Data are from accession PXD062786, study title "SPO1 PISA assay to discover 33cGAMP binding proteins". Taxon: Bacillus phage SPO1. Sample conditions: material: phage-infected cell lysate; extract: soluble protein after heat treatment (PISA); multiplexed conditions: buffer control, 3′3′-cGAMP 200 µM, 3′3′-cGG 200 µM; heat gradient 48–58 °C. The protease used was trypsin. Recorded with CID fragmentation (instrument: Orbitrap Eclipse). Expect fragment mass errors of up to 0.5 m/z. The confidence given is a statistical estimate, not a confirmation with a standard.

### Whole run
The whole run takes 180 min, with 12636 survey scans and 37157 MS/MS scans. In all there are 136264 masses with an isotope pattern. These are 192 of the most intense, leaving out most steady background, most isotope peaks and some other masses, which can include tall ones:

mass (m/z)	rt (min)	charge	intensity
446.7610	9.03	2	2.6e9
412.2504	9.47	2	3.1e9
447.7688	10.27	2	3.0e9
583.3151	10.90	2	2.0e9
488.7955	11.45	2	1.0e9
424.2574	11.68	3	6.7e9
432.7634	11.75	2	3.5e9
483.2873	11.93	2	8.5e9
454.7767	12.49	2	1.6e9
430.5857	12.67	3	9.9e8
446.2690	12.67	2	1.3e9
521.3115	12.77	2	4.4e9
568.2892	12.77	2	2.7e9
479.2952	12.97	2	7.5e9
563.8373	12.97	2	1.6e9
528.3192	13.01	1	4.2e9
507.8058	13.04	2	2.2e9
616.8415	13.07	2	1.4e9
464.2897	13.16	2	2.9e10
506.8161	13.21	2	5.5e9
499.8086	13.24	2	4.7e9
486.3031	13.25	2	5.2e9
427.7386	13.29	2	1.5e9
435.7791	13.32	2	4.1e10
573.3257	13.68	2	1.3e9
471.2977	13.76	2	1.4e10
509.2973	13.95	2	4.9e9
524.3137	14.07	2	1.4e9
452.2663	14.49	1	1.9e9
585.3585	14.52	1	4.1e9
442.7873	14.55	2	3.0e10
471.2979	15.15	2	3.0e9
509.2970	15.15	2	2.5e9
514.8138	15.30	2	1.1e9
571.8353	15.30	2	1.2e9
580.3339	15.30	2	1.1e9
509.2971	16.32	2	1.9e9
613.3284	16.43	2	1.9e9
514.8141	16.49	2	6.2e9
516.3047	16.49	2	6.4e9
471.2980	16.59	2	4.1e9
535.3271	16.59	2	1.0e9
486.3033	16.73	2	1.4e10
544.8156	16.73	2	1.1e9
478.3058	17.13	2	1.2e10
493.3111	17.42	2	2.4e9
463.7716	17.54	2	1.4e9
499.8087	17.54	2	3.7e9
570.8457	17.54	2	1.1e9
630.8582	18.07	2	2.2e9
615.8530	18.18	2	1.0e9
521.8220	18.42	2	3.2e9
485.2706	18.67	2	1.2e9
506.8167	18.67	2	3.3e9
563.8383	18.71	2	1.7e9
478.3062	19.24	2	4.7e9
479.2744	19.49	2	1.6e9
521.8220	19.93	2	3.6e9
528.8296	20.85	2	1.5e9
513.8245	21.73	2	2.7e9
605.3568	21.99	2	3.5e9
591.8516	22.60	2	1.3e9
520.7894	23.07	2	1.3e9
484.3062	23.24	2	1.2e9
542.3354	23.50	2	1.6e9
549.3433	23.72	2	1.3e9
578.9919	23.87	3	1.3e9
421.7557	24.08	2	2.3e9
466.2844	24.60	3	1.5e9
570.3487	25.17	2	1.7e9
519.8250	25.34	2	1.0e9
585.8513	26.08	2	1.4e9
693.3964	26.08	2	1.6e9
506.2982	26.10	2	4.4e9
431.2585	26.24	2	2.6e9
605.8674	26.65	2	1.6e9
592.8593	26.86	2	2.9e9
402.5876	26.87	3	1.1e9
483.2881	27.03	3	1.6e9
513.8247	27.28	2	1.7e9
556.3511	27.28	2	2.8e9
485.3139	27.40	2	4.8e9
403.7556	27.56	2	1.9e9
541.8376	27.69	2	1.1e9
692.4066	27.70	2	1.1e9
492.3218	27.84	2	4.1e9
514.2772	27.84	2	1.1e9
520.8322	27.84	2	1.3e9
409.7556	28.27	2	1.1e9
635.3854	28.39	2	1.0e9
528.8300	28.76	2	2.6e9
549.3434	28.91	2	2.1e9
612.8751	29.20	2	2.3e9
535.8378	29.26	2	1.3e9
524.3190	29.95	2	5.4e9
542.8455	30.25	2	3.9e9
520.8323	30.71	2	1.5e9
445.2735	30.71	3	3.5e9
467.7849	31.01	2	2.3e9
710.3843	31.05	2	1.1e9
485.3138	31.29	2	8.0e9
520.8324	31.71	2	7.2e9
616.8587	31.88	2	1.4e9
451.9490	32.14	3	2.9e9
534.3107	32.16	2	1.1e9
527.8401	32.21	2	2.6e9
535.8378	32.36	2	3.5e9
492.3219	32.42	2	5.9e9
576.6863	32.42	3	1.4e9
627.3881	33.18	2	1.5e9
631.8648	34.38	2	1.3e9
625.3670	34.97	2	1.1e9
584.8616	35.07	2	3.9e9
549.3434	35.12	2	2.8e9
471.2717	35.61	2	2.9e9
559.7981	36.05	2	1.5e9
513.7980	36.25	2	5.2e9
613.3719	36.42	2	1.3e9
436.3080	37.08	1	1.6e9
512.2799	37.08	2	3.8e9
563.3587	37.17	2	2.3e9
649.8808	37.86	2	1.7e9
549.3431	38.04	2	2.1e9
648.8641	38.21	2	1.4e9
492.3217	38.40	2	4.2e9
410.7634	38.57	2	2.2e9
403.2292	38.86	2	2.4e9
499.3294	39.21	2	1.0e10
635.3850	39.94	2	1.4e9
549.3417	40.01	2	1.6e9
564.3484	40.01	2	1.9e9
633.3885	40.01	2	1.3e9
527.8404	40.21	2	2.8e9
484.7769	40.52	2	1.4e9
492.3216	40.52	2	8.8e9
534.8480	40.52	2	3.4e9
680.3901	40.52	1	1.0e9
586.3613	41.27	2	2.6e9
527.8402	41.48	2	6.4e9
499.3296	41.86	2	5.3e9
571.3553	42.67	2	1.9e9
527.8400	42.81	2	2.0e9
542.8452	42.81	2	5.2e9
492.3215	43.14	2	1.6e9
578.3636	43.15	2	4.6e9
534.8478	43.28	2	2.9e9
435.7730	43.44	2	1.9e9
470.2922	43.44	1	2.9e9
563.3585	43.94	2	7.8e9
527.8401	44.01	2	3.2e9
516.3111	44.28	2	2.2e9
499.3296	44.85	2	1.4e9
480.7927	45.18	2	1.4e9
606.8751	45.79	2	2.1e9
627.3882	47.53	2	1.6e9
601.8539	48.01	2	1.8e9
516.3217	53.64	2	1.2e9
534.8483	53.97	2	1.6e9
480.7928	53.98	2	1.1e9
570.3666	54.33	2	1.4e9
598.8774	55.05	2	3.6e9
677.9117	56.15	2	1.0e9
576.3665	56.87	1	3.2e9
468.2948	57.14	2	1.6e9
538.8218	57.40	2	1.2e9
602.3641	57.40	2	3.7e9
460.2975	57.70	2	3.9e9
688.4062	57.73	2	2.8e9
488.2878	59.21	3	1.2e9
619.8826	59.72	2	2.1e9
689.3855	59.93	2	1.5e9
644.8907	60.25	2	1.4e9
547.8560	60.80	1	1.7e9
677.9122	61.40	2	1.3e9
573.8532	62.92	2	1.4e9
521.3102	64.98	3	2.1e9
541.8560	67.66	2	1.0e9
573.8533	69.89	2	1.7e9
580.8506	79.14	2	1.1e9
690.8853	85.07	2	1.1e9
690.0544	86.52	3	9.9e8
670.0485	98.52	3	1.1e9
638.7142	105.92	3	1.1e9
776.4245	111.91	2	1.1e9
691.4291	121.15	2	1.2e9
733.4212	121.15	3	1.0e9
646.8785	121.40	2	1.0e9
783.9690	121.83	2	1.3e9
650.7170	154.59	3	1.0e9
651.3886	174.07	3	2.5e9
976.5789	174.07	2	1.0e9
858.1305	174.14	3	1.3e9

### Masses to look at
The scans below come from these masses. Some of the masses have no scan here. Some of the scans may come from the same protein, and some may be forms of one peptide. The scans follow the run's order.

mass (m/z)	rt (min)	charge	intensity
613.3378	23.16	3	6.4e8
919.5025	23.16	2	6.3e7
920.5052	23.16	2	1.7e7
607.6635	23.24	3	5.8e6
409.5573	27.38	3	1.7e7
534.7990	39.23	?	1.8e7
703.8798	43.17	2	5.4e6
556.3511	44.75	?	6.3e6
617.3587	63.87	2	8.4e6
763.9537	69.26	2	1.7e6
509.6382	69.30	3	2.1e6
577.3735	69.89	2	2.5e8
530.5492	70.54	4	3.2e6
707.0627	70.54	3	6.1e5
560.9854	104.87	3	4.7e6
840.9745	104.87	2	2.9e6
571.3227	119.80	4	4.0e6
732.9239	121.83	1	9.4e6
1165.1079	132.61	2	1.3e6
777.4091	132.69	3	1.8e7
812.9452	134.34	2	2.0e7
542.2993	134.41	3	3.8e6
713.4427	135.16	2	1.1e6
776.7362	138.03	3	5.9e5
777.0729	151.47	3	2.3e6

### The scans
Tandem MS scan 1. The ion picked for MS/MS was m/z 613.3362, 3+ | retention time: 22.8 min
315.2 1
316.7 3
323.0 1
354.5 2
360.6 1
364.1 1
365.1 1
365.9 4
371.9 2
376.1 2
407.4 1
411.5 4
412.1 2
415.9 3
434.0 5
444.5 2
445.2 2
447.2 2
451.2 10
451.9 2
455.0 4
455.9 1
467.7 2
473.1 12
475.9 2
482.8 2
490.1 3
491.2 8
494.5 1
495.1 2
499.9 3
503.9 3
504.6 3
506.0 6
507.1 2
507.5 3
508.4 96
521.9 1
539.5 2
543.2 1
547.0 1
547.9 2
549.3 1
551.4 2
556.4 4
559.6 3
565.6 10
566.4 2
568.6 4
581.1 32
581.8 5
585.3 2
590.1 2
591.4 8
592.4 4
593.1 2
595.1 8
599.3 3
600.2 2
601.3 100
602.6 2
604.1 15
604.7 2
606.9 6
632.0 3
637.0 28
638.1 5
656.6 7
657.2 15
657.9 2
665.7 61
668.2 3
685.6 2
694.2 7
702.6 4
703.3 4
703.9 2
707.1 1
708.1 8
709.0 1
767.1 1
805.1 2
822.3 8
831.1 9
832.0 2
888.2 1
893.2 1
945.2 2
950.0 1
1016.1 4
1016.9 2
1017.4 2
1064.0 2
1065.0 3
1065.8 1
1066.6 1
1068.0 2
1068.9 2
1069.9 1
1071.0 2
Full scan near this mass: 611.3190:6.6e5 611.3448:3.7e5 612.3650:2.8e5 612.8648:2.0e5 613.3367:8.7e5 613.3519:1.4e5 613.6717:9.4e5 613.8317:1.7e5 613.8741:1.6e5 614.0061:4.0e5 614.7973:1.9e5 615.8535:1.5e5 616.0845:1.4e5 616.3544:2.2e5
Top hit: (tmtpro)-AQQAQGGANAEGK(tmtpro)
Reliability: almost certain, 99%
Next best: nothing close
Peak annotations: 376.1 -> b1; 447.2 -> y6²⁺; 451.2 -> y1; 473.1 -> b7²⁺; 491.2 -> y2-NH3; 508.4 -> b8²⁺; 565.6 -> b9²⁺; 601.3 -> b10²⁺; 604.1 -> a3 or y10²⁺; 632.0 -> b3; 637.0 -> y3; 638.1 -> y3 isotope; 657.2 -> b11-H2O²⁺ or b11-NH3²⁺; 665.7 -> b11²⁺; 703.3 -> b4; 708.1 -> y4; 709.0 -> y4 isotope; 822.3 -> y5; 831.1 -> b5; 832.0 -> b5 isotope

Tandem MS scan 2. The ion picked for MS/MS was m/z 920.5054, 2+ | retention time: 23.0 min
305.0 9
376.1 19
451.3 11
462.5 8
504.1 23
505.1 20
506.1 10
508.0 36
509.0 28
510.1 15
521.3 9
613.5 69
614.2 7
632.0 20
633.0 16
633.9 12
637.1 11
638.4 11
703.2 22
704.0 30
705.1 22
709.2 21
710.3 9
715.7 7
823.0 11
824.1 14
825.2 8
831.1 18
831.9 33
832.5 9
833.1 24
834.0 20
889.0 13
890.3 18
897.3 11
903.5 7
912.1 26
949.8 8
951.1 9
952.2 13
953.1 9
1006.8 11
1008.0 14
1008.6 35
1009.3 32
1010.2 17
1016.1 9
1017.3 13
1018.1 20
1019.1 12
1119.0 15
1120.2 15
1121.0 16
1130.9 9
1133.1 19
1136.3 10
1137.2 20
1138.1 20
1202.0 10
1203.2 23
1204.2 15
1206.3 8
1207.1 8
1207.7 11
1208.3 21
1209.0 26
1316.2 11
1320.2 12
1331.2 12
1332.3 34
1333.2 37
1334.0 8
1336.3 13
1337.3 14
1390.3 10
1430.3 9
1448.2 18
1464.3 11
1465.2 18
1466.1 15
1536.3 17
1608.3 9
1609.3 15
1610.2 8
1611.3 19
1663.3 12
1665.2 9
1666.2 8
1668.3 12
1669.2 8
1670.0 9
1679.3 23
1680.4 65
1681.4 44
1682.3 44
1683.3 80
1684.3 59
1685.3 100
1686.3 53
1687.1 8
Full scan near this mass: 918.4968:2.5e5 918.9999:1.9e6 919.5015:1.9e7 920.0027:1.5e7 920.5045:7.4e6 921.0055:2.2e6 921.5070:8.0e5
Top hit: (tmtpro)-AQQAQGGANAEGK(tmtpro) selected as M+2
Reliability: more likely than not, 70%
Next best: something else [less likely, 30%]
Peak annotations: 376.1 -> b1; 451.3 -> y1; 504.1 -> b2; 508.0 -> y2; 632.0 -> b3; 637.1 -> y3; 703.2 -> b4; 831.1 -> b5; 1206.3 -> y10

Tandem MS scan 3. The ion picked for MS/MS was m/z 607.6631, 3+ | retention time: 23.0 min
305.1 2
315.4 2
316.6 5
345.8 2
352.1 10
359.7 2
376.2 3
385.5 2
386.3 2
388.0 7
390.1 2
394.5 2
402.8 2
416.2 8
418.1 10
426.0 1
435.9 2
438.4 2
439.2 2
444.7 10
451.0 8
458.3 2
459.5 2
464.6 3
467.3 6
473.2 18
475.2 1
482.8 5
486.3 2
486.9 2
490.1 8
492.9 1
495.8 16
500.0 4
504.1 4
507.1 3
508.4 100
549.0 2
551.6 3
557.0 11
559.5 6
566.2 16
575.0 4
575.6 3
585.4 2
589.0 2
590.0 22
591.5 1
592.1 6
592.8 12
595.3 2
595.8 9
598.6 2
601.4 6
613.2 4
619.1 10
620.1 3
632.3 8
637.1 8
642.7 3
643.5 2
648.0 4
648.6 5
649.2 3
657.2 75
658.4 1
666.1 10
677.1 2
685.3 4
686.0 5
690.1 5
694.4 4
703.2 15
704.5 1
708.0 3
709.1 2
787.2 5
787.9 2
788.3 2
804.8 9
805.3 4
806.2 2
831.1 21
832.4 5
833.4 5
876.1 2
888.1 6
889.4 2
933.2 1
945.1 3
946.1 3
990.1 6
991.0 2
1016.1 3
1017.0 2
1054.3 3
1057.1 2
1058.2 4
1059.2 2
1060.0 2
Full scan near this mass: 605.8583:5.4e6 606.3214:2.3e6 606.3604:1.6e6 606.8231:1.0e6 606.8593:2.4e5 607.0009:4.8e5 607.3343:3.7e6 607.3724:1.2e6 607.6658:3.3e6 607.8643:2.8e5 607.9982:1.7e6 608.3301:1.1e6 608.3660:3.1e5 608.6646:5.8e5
Relative to scan 1, the neutral mass is about 17.02 Da lighter. The peaks in common include scan 1's b3, b4, b5, b7²⁺, b8²⁺, y1, y3 and y4. Shifted by that mass, divided by the ion's charge: that scan's b9²⁺ to 557.0, b10²⁺ to 592.8, b11²⁺ to 657.2, y5 to 805.3.
Top hit: (tmtpro)-AQQAQGGAN(-nh3)AEGK(tmtpro)
Reliability: highly likely, 85%
Next best: something else [less likely, 15%]
Peak annotations: 352.1 -> b4²⁺; 444.7 -> b6²⁺; 451.0 -> y1; 473.2 -> b7²⁺; 490.1 -> y2-H2O; 495.8 -> y8²⁺; 504.1 -> b2; 508.4 -> b8²⁺; 557.0 -> b9²⁺; 592.8 -> b10²⁺; 619.1 -> y3-H2O; 632.3 -> b3; 637.1 -> y3; 657.2 -> b11²⁺; 703.2 -> b4; 708.0 -> y4; 709.1 -> y4 isotope; 787.2 -> y5-H2O; 805.3 -> y5; 806.2 -> y5 isotope; 831.1 -> b5; 888.1 -> b6; 945.1 -> b7; 990.1 -> y8; 991.0 -> y8 isotope

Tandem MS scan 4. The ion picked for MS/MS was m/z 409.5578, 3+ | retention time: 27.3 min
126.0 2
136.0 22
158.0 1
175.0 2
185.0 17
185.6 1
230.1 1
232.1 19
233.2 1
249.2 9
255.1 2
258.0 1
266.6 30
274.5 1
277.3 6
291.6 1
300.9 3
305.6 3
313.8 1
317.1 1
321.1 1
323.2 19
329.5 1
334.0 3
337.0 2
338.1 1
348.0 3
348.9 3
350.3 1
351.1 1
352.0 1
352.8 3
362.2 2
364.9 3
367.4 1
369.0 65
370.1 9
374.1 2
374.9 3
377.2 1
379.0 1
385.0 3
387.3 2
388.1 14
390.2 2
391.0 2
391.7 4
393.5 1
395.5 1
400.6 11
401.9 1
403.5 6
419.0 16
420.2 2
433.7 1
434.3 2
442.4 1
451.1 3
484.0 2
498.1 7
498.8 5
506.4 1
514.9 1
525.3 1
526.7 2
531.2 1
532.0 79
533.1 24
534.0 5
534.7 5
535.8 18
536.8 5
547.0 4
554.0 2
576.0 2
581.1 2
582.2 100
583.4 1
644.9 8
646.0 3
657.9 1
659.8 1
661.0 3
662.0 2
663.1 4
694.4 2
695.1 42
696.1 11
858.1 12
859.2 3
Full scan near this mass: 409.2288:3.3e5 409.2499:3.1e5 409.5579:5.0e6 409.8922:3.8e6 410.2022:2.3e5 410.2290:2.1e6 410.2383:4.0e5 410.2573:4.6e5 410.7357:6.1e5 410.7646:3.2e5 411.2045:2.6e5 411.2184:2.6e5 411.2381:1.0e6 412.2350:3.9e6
Top hit: (tmtpro)-GGYLYHGR
Reliability: almost certain, 99%
Next best: nothing close
Peak annotations: 136.0 -> immonium Y; 175.0 -> y1; 185.0 -> y3²⁺; 232.1 -> y2; 266.6 -> y4²⁺; 323.2 -> y5²⁺; 334.0 -> a1; 348.0 -> b4²⁺; 362.2 -> b1; 369.0 -> y3; 370.1 -> y3 isotope; 419.0 -> b2; 420.2 -> b2 isotope; 498.1 -> b6²⁺; 532.0 -> y4; 533.1 -> y4 isotope; 582.2 -> b3; 644.9 -> y5; 646.0 -> y5 isotope; 695.1 -> b4; 696.1 -> b4 isotope; 858.1 -> b5; 859.2 -> b5 isotope

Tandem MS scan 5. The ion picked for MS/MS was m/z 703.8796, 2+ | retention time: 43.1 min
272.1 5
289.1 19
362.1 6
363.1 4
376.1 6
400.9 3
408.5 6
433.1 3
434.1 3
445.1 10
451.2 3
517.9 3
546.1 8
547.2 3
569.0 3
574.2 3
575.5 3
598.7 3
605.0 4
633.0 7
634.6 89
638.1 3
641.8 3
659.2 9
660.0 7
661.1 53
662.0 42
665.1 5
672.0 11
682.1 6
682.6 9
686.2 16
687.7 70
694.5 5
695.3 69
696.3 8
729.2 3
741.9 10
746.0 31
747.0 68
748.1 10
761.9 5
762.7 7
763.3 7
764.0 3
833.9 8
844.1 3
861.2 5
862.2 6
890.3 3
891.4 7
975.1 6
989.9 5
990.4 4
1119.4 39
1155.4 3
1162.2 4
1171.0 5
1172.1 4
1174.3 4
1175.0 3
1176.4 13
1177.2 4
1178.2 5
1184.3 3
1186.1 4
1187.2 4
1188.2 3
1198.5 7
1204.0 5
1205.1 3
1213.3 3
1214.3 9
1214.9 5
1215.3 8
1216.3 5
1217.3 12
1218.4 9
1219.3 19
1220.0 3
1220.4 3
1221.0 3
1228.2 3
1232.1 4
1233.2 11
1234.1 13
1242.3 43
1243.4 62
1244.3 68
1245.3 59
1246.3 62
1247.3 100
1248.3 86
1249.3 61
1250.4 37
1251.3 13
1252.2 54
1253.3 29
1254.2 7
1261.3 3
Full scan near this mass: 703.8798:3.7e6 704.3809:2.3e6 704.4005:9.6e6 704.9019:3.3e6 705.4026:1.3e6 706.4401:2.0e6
Top hit: (tmtpro)-GALDTAGVENR
Reliability: highly likely, 90%
Next best: nothing close
Peak annotations: 289.1 -> y2; 362.1 -> b1; 400.9 -> y3-NH3; 433.1 -> b2; 546.1 -> b3; 547.2 -> b3 isotope; 574.2 -> y5; 661.1 -> b4; 729.2 -> y7-NH3; 746.0 -> y7; 861.2 -> y8; 890.3 -> b7; 1214.3 -> b10-H2O

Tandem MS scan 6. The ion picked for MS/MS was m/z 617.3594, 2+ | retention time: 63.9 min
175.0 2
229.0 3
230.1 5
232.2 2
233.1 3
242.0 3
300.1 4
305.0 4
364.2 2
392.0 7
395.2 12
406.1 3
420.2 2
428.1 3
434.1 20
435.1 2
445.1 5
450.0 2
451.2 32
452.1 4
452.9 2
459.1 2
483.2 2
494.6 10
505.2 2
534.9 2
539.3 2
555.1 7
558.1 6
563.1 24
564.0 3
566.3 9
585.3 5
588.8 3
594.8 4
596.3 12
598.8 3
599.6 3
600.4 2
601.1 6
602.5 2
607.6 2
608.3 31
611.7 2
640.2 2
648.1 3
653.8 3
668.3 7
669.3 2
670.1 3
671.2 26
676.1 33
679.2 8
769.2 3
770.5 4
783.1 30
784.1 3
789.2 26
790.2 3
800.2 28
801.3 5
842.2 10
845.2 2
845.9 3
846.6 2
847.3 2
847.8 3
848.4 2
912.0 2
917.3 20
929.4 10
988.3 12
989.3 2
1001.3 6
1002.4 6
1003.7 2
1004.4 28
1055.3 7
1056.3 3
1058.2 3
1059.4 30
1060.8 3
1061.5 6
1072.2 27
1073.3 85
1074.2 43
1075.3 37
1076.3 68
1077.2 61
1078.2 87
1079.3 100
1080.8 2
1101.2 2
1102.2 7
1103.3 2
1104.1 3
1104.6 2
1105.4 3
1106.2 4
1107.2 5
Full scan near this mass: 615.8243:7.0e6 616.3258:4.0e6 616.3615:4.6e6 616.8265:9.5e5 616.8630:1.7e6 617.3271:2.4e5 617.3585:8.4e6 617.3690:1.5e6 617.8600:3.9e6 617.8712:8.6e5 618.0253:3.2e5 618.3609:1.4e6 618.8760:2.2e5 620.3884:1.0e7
Top hit: (tmtpro)-EEIIQAAR
Reliability: almost certain, 99%
Next best: nothing close
Peak annotations: 406.1 -> a1; 428.1 -> y4-NH3; 434.1 -> b1; 435.1 -> b1 isotope; 445.1 -> y4; 558.1 -> y5; 563.1 -> b2; 564.0 -> b2 isotope; 608.3 -> precursor-H2O²⁺; 648.1 -> a3; 671.2 -> y6; 676.1 -> b3; 783.1 -> y7-NH3; 784.1 -> y7-NH3 isotope; 789.2 -> b4; 790.2 -> b4 isotope; 800.2 -> y7; 801.3 -> y7 isotope; 917.3 -> b5; 988.3 -> b6; 989.3 -> b6 isotope; 1059.4 -> b7

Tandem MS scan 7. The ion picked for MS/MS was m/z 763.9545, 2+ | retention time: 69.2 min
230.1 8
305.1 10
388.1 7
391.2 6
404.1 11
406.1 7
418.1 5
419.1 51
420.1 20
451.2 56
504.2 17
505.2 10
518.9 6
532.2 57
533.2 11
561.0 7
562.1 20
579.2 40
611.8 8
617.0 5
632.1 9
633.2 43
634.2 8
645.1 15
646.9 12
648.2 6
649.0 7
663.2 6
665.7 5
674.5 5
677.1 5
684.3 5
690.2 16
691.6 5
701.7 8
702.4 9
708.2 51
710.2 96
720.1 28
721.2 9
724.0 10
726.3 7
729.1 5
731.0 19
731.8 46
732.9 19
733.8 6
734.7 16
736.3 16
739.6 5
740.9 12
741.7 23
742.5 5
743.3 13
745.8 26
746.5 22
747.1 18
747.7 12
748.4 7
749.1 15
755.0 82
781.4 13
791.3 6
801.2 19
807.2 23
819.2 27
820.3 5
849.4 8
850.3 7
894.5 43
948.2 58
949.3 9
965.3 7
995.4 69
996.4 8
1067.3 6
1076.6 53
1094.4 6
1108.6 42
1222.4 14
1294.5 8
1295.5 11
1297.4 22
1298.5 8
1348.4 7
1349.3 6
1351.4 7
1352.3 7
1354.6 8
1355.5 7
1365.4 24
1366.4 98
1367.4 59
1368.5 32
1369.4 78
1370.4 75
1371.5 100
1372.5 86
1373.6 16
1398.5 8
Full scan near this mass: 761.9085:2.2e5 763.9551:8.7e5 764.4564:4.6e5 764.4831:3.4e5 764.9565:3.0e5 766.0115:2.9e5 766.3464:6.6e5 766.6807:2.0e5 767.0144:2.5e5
Top hit: (tmtpro)-NITSVEQK(tmtpro)
Reliability: almost certain, 99%
Next best: nothing close
Peak annotations: 391.2 -> a1; 404.1 -> y4²⁺; 419.1 -> b1; 420.1 -> b1 isotope; 451.2 -> y1; 504.2 -> a2; 532.2 -> b2; 533.2 -> b2 isotope; 579.2 -> y2; 633.2 -> b3; 634.2 -> b3 isotope; 690.2 -> y3-H2O; 708.2 -> y3; 720.1 -> b4; 721.2 -> b4 isotope; 755.0 -> precursor-H2O²⁺; 791.3 -> a5; 801.2 -> b5-H2O; 807.2 -> y4; 819.2 -> b5; 820.3 -> b5 isotope; 894.5 -> y5; 948.2 -> b6; 949.3 -> b6 isotope; 995.4 -> y6; 996.4 -> y6 isotope; 1076.6 -> b7; 1108.6 -> y7

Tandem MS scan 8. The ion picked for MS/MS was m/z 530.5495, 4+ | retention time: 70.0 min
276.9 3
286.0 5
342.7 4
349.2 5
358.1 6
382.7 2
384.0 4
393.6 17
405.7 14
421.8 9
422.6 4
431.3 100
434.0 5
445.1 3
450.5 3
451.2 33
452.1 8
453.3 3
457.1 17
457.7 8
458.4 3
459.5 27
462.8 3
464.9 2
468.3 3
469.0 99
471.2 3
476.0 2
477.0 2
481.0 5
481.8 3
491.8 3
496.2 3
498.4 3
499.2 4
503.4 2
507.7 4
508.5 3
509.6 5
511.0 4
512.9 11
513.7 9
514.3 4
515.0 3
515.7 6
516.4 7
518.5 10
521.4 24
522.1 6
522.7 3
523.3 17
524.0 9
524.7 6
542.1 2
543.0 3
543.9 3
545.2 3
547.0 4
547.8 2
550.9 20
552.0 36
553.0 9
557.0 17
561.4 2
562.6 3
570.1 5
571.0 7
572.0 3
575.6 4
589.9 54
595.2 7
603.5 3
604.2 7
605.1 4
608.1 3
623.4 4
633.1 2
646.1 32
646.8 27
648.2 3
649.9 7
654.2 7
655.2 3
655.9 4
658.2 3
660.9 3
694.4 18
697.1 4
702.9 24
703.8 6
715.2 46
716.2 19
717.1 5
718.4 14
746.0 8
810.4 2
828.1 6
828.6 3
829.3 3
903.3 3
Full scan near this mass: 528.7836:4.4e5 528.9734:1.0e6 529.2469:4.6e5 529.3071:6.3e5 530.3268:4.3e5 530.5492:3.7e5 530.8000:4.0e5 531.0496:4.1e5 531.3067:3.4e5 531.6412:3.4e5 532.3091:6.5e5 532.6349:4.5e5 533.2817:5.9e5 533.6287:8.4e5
Top hit: (tmtpro)-EHINDQHIIYTK(tmtpro)
Reliability: almost certain, 99%
Next best: nothing close
Peak annotations: 393.6 -> b7³⁺; 431.3 -> b8³⁺; 451.2 -> y1; 452.1 -> y1 isotope; 457.1 -> b5²⁺; 469.0 -> b9³⁺; 521.4 -> b6²⁺; 523.3 -> b10³⁺; 552.0 -> y2; 553.0 -> y2 isotope; 571.0 -> b2; 572.0 -> b2 isotope; 589.9 -> b7²⁺; 646.1 -> b8²⁺; 702.9 -> b9²⁺; 715.2 -> y3; 716.2 -> y3 isotope; 718.4 -> y9²⁺

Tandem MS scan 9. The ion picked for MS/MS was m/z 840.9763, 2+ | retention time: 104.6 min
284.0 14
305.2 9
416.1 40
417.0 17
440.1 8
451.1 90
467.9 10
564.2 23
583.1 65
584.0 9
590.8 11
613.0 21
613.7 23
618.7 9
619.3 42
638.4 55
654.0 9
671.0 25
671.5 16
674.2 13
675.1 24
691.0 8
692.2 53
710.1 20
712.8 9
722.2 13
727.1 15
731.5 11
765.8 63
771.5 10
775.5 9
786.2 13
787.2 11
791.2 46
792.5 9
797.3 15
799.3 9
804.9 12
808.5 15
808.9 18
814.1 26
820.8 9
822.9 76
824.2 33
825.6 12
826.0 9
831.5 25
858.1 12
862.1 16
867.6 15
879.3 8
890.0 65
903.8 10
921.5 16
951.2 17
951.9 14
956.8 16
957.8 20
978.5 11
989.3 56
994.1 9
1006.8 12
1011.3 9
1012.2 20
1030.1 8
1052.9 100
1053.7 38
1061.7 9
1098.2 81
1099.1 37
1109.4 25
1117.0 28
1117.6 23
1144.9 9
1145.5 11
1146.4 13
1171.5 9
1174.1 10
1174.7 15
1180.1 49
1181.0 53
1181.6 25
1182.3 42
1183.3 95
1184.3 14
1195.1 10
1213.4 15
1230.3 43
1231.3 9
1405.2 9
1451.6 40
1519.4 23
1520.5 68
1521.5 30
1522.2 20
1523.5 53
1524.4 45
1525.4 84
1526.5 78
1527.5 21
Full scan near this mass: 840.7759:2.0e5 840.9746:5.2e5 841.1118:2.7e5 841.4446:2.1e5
Top hit: (tmtpro)-YDSGYVQLK(tmtpro)
Reliability: almost certain, 99%
Next best: nothing close
Peak annotations: 440.1 -> a1; 451.1 -> y1; 467.9 -> b1; 564.2 -> y2; 583.1 -> b2; 584.0 -> b2 isotope; 674.2 -> y3-H2O; 675.1 -> y3-NH3; 692.2 -> y3; 727.1 -> b4; 791.2 -> y4; 890.0 -> b5; 989.3 -> b6; 1011.3 -> y6; 1098.2 -> y7; 1099.1 -> y7 isotope; 1213.4 -> y8; 1230.3 -> b8; 1231.3 -> b8 isotope

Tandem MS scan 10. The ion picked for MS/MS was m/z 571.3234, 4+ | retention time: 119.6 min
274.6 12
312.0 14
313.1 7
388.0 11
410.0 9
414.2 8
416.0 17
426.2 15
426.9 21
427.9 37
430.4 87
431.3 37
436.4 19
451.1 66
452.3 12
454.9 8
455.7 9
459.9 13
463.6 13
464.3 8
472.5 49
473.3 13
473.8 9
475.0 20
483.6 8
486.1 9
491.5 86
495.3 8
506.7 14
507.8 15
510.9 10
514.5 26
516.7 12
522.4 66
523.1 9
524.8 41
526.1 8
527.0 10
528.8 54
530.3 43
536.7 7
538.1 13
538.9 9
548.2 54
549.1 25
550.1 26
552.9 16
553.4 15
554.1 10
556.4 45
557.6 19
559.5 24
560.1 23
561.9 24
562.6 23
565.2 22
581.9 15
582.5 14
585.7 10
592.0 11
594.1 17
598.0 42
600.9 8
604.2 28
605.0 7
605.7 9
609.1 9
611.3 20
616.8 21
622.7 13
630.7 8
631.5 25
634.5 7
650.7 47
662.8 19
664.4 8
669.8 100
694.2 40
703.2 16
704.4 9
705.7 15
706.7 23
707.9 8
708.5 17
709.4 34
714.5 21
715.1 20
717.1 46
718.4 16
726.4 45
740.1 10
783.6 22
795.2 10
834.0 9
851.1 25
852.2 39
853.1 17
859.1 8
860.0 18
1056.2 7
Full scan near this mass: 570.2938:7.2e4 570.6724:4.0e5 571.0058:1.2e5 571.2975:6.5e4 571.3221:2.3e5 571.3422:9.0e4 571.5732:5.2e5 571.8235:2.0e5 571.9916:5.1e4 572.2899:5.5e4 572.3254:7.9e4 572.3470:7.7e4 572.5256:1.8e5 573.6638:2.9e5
Top hit: (tmtpro)-ADLIHQINELHENK(tmtpro)
Reliability: almost certain, 99%
Next best: nothing close
Peak annotations: 451.1 -> y1; 452.3 -> y1 isotope; 472.5 -> y5²⁺; 522.4 -> y10³⁺; 530.3 -> b11³⁺; 548.2 -> b7²⁺; 565.2 -> y2; 594.1 -> y7²⁺; 598.0 -> y12³⁺; 604.2 -> b3; 605.0 -> b3 isotope; 650.7 -> y8²⁺; 669.8 -> b9²⁺; 694.2 -> y3; 717.1 -> b4 or b10-H2O²⁺; 726.4 -> b10²⁺; 859.1 -> b12²⁺

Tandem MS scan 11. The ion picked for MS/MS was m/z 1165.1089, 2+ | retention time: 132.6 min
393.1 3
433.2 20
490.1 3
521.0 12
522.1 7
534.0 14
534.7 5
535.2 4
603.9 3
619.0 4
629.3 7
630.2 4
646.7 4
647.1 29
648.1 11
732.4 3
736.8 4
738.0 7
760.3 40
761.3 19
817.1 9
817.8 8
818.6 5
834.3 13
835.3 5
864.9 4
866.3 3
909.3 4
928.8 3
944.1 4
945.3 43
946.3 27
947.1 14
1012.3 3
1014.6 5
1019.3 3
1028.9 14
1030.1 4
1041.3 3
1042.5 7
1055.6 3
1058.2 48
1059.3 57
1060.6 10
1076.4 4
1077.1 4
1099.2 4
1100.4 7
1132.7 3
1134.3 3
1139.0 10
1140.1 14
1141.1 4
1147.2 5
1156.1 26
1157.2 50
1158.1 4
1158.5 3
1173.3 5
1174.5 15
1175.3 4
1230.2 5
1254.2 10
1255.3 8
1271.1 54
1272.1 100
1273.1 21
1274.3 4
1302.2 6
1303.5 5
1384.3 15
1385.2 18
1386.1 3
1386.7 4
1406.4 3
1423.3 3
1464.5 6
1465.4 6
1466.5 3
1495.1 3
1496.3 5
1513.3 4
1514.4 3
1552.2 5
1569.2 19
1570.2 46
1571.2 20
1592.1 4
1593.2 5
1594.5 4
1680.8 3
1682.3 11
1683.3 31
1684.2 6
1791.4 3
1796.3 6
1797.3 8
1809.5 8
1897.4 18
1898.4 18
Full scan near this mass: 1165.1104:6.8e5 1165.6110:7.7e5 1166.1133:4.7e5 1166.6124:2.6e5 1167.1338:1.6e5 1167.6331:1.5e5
Top hit: (tmtpro)-QTLLGQINGAYQSEQ(deam)FAR
Reliability: about even, 55%
Next best: (tmtpro)-QTLLGQIN(deam)GAYQSEQFAR [less likely, 30%]; (tmtpro)-QTLLGQINGAYQ(deam)SEQFAR [less likely, 15%]
Positional isomers that this scan does not fully resolve.
Peak annotations, taking the likeliest candidate: 393.1 -> y3; 433.2 -> b1; 534.0 -> b2; 619.0 -> a3; 647.1 -> b3; 648.1 -> b3 isotope; 738.0 -> y6; 760.3 -> b4; 761.3 -> b4 isotope; 817.1 -> b5; 866.3 -> y7; 945.3 -> b6; 946.3 -> b6 isotope; 1012.3 -> y8-NH3; 1041.3 -> b7-NH3; 1058.2 -> b7; 1100.4 -> y9; 1156.1 -> precursor-H2O²⁺; 1157.2 -> y10; 1158.1 -> y10 isotope; 1254.2 -> y11-NH3; 1255.3 -> y11-NH3 isotope; 1271.1 -> y11; 1384.3 -> y12; 1682.3 -> y15

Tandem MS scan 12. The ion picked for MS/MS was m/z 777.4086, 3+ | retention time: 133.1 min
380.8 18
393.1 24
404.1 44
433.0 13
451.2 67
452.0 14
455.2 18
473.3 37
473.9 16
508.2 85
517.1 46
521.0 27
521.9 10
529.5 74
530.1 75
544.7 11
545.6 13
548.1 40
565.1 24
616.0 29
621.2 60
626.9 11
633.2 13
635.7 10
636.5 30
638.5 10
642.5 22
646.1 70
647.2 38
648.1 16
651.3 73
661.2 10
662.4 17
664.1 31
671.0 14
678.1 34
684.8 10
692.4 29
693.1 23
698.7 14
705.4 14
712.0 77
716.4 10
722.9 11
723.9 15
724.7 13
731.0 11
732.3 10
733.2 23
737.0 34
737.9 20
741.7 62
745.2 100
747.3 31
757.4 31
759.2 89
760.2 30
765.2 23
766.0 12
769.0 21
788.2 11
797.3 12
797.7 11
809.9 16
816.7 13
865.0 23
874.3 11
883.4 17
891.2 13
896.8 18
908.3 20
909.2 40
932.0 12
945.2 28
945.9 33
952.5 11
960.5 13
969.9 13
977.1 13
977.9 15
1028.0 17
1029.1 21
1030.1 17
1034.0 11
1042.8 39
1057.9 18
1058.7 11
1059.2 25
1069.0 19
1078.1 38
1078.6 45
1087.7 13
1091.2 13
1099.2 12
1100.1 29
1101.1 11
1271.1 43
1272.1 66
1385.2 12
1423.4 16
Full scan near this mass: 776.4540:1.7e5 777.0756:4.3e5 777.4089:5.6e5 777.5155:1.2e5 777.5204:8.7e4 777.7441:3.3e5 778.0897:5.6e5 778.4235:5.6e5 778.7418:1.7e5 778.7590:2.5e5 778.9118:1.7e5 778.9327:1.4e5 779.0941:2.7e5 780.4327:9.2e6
Top hit: (tmtpro)-QTLLGQIN(deam)GAYQSEQFAR selected as M+1
Reliability: less likely, 35%
Next best: something else [more likely than not, 65%]
Peak annotations: 393.1 -> y3; 433.0 -> b1 or y7²⁺; 521.0 -> y4; 521.9 -> y4 isotope; 616.0 -> b9²⁺; 636.5 -> y11²⁺; 651.3 -> b10²⁺; 737.0 -> y6; 737.9 -> y6 isotope; 1042.8 -> b16²⁺; 1058.7 -> b7; 1078.1 -> b17²⁺; 1099.2 -> y9

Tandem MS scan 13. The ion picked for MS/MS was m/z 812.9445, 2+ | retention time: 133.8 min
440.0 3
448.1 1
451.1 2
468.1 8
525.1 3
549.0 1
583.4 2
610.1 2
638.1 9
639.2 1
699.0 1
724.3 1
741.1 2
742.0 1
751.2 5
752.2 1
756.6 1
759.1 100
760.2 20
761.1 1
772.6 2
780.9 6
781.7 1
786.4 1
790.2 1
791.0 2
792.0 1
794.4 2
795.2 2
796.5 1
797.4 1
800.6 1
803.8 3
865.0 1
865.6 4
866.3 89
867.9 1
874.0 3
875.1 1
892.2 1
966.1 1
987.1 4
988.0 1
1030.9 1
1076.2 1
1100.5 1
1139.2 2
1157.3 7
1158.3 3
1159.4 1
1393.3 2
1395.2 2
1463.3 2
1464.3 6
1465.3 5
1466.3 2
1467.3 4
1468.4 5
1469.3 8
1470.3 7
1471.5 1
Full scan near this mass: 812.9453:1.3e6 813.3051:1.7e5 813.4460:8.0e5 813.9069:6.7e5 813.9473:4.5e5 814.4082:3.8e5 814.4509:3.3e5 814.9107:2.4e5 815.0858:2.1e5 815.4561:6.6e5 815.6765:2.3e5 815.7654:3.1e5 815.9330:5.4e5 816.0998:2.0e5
Top hit: (tmtpro)-YGIIDPLTSEGR
Reliability: almost certain, 99%
Next best: nothing close
Peak annotations: 440.0 -> a1; 468.1 -> b1; 525.1 -> b2; 610.1 -> a3; 638.1 -> b3; 639.2 -> b3 isotope; 741.1 -> y7-H2O; 751.2 -> b4; 752.2 -> b4 isotope; 759.1 -> y7; 760.2 -> y7 isotope; 803.8 -> precursor-H2O²⁺; 866.3 -> b5; 874.0 -> y8; 875.1 -> y8 isotope; 987.1 -> y9; 988.0 -> y9 isotope; 1139.2 -> y11-H2O; 1157.3 -> y11; 1158.3 -> y11 isotope; 1393.3 -> b10

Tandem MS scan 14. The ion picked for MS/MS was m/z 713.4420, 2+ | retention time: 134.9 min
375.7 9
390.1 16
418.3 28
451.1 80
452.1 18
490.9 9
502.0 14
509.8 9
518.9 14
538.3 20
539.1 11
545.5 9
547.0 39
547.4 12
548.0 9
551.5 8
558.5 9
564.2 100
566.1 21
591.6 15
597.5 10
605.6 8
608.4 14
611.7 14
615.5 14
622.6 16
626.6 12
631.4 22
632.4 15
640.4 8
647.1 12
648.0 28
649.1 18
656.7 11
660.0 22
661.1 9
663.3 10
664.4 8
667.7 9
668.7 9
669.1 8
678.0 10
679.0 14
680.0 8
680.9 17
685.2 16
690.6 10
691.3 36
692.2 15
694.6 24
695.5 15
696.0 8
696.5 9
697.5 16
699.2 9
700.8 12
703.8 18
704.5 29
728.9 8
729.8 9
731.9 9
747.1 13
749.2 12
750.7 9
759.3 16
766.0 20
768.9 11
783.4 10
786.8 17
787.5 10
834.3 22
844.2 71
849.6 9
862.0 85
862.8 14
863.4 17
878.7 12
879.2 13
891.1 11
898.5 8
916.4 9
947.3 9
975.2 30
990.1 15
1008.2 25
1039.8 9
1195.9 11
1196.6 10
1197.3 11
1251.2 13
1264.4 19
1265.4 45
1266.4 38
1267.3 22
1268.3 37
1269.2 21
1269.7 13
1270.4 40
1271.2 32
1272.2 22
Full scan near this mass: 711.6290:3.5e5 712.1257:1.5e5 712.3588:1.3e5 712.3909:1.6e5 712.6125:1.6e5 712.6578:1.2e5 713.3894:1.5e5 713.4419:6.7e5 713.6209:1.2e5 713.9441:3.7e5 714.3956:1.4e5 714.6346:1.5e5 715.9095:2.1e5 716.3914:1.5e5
Top hit: (tmtpro)-IELSDLK(tmtpro)
Reliability: more likely than not, 70%
Next best: (tmtpro)-ITLDDIK(tmtpro) [less likely, 15%]; (tmtpro)-LELSDLK(tmtpro) [less likely, 5%]
Peak annotations, taking the likeliest candidate: 390.1 -> a1; 451.1 -> y1; 452.1 -> y1 isotope; 518.9 -> a2; 547.0 -> b2; 564.2 -> y2; 660.0 -> b3; 661.1 -> b3 isotope; 679.0 -> y3; 747.1 -> b4; 766.0 -> y4; 844.2 -> b5-H2O; 862.0 -> b5; 862.8 -> b5 isotope; 879.2 -> y5; 975.2 -> b6; 1008.2 -> y6

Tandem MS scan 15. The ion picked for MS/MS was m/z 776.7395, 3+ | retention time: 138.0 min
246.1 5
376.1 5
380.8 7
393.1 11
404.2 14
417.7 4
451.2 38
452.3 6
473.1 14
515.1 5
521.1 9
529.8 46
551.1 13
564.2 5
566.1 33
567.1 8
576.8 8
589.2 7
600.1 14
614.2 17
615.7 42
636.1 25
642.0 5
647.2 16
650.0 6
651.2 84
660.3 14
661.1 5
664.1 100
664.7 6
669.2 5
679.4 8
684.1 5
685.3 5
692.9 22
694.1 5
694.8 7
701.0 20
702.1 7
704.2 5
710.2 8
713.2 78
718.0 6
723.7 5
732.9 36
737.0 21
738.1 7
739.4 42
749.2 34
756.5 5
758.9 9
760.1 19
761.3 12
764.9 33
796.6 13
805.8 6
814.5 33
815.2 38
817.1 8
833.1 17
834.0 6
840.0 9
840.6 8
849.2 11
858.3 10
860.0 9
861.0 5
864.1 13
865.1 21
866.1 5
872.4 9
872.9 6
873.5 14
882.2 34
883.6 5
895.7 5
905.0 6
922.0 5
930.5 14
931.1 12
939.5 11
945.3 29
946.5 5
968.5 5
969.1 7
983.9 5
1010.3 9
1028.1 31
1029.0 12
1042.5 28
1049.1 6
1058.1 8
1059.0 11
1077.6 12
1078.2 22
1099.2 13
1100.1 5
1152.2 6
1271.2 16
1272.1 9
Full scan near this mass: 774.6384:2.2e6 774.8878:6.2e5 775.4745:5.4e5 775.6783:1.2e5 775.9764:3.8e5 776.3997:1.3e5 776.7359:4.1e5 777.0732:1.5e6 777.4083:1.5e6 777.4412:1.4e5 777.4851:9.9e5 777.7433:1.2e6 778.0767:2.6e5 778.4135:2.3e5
Top hit: (tmtpro)-QTLLGQINGAYQSEQFAR
Reliability: highly likely, 90%
Next best: nothing close
Peak annotations: 393.1 -> y3; 521.1 -> y4; 615.7 -> b9²⁺; 636.1 -> y11²⁺; 647.2 -> b3; 650.0 -> y5; 651.2 -> b10²⁺; 732.9 -> b11²⁺; 737.0 -> y6; 738.1 -> y6 isotope; 760.1 -> b4; 761.3 -> b4 isotope; 796.6 -> b12²⁺; 817.1 -> b5; 840.0 -> b13²⁺; 865.1 -> y7; 866.1 -> y7 isotope; 945.3 -> b6; 1010.3 -> y8-H2O; 1028.1 -> y8; 1029.0 -> y8 isotope; 1077.6 -> b17²⁺; 1099.2 -> y9; 1100.1 -> y9 isotope

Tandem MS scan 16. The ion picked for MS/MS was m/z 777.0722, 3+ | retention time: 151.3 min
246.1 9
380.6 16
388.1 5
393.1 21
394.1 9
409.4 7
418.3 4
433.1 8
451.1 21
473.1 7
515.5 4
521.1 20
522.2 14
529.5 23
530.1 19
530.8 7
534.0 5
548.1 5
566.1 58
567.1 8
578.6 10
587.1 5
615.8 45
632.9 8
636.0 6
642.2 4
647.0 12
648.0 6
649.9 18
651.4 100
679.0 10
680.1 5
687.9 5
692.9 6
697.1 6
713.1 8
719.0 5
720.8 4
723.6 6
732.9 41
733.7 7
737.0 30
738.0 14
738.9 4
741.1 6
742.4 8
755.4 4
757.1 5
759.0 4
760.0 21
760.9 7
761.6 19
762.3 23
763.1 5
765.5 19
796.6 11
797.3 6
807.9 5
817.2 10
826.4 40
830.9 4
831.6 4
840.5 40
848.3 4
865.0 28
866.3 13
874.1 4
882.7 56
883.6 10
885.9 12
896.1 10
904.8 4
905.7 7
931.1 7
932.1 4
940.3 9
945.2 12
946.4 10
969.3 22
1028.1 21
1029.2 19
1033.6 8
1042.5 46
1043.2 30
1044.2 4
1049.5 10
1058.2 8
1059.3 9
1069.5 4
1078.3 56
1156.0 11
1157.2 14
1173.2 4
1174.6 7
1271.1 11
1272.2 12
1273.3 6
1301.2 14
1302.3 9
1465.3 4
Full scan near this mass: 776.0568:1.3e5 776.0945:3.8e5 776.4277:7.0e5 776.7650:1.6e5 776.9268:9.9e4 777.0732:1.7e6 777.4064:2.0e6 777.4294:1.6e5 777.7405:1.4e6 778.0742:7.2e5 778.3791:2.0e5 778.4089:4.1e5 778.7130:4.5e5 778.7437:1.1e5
Against scan 15, this peptide measures about 1.00 Da heavier. The peaks in common include scan 15's b12²⁺, y3, y4, y5, y6, y7, y8 and y11²⁺.
Top hit: (tmtpro)-QTLLGQIN(deam)GAYQSEQFAR
Reliability: highly likely, 90%
Next best: (tmtpro)-QTLLGQINGAYQ(deam)SEQFAR [less likely, 5%]
Positional isomers that this scan does not fully resolve.
Peak annotations, taking the likeliest candidate: 380.6 -> b4²⁺; 393.1 -> y3; 521.1 -> y4; 534.0 -> b2; 578.6 -> y10²⁺; 615.8 -> b9²⁺; 636.0 -> y11²⁺; 647.0 -> b3; 648.0 -> b3 isotope; 649.9 -> y5; 651.4 -> b10²⁺; 719.0 -> y6-H2O; 732.9 -> b11²⁺; 737.0 -> y6; 738.0 -> y6 isotope; 760.0 -> b4; 760.9 -> b4 isotope; 796.6 -> b12²⁺; 817.2 -> b5; 840.5 -> b13²⁺; 865.0 -> y7; 904.8 -> b14²⁺; 945.2 -> b6; 1028.1 -> y8; 1042.5 -> b16²⁺; 1058.2 -> b7; 1078.3 -> b17²⁺; 1173.2 -> b8; 1271.1 -> y11

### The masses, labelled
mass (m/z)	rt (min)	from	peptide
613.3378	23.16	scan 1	(tmtpro)-AQQAQGGANAEGK(tmtpro)
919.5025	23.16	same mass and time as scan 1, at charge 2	(tmtpro)-AQQAQGGANAEGK(tmtpro)
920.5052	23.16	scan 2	(tmtpro)-AQQAQGGANAEGK(tmtpro) selected as M+2 (uncertain)
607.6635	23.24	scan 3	(tmtpro)-AQQAQGGAN(-nh3)AEGK(tmtpro)
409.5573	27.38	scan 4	(tmtpro)-GGYLYHGR
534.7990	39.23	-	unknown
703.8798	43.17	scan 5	(tmtpro)-GALDTAGVENR
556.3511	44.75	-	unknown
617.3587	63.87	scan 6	(tmtpro)-EEIIQAAR
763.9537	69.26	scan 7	(tmtpro)-NITSVEQK(tmtpro)
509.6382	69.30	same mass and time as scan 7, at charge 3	(tmtpro)-NITSVEQK(tmtpro)
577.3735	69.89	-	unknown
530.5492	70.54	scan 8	(tmtpro)-EHINDQHIIYTK(tmtpro)
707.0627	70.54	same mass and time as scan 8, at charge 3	(tmtpro)-EHINDQHIIYTK(tmtpro)
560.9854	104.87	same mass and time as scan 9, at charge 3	(tmtpro)-YDSGYVQLK(tmtpro)
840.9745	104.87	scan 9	(tmtpro)-YDSGYVQLK(tmtpro)
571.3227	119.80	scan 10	(tmtpro)-ADLIHQINELHENK(tmtpro)
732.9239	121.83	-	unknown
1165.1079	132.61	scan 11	(tmtpro)-QTLLGQINGAYQSEQ(deam)FAR (site uncertain)
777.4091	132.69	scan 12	(tmtpro)-QTLLGQIN(deam)GAYQSEQFAR selected as M+1 (only a guess)
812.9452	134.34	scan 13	(tmtpro)-YGIIDPLTSEGR
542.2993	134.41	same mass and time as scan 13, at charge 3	(tmtpro)-YGIIDPLTSEGR
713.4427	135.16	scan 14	(tmtpro)-IELSDLK(tmtpro) (uncertain)
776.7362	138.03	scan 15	(tmtpro)-QTLLGQINGAYQSEQFAR
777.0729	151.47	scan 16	(tmtpro)-QTLLGQIN(deam)GAYQSEQFAR (site uncertain)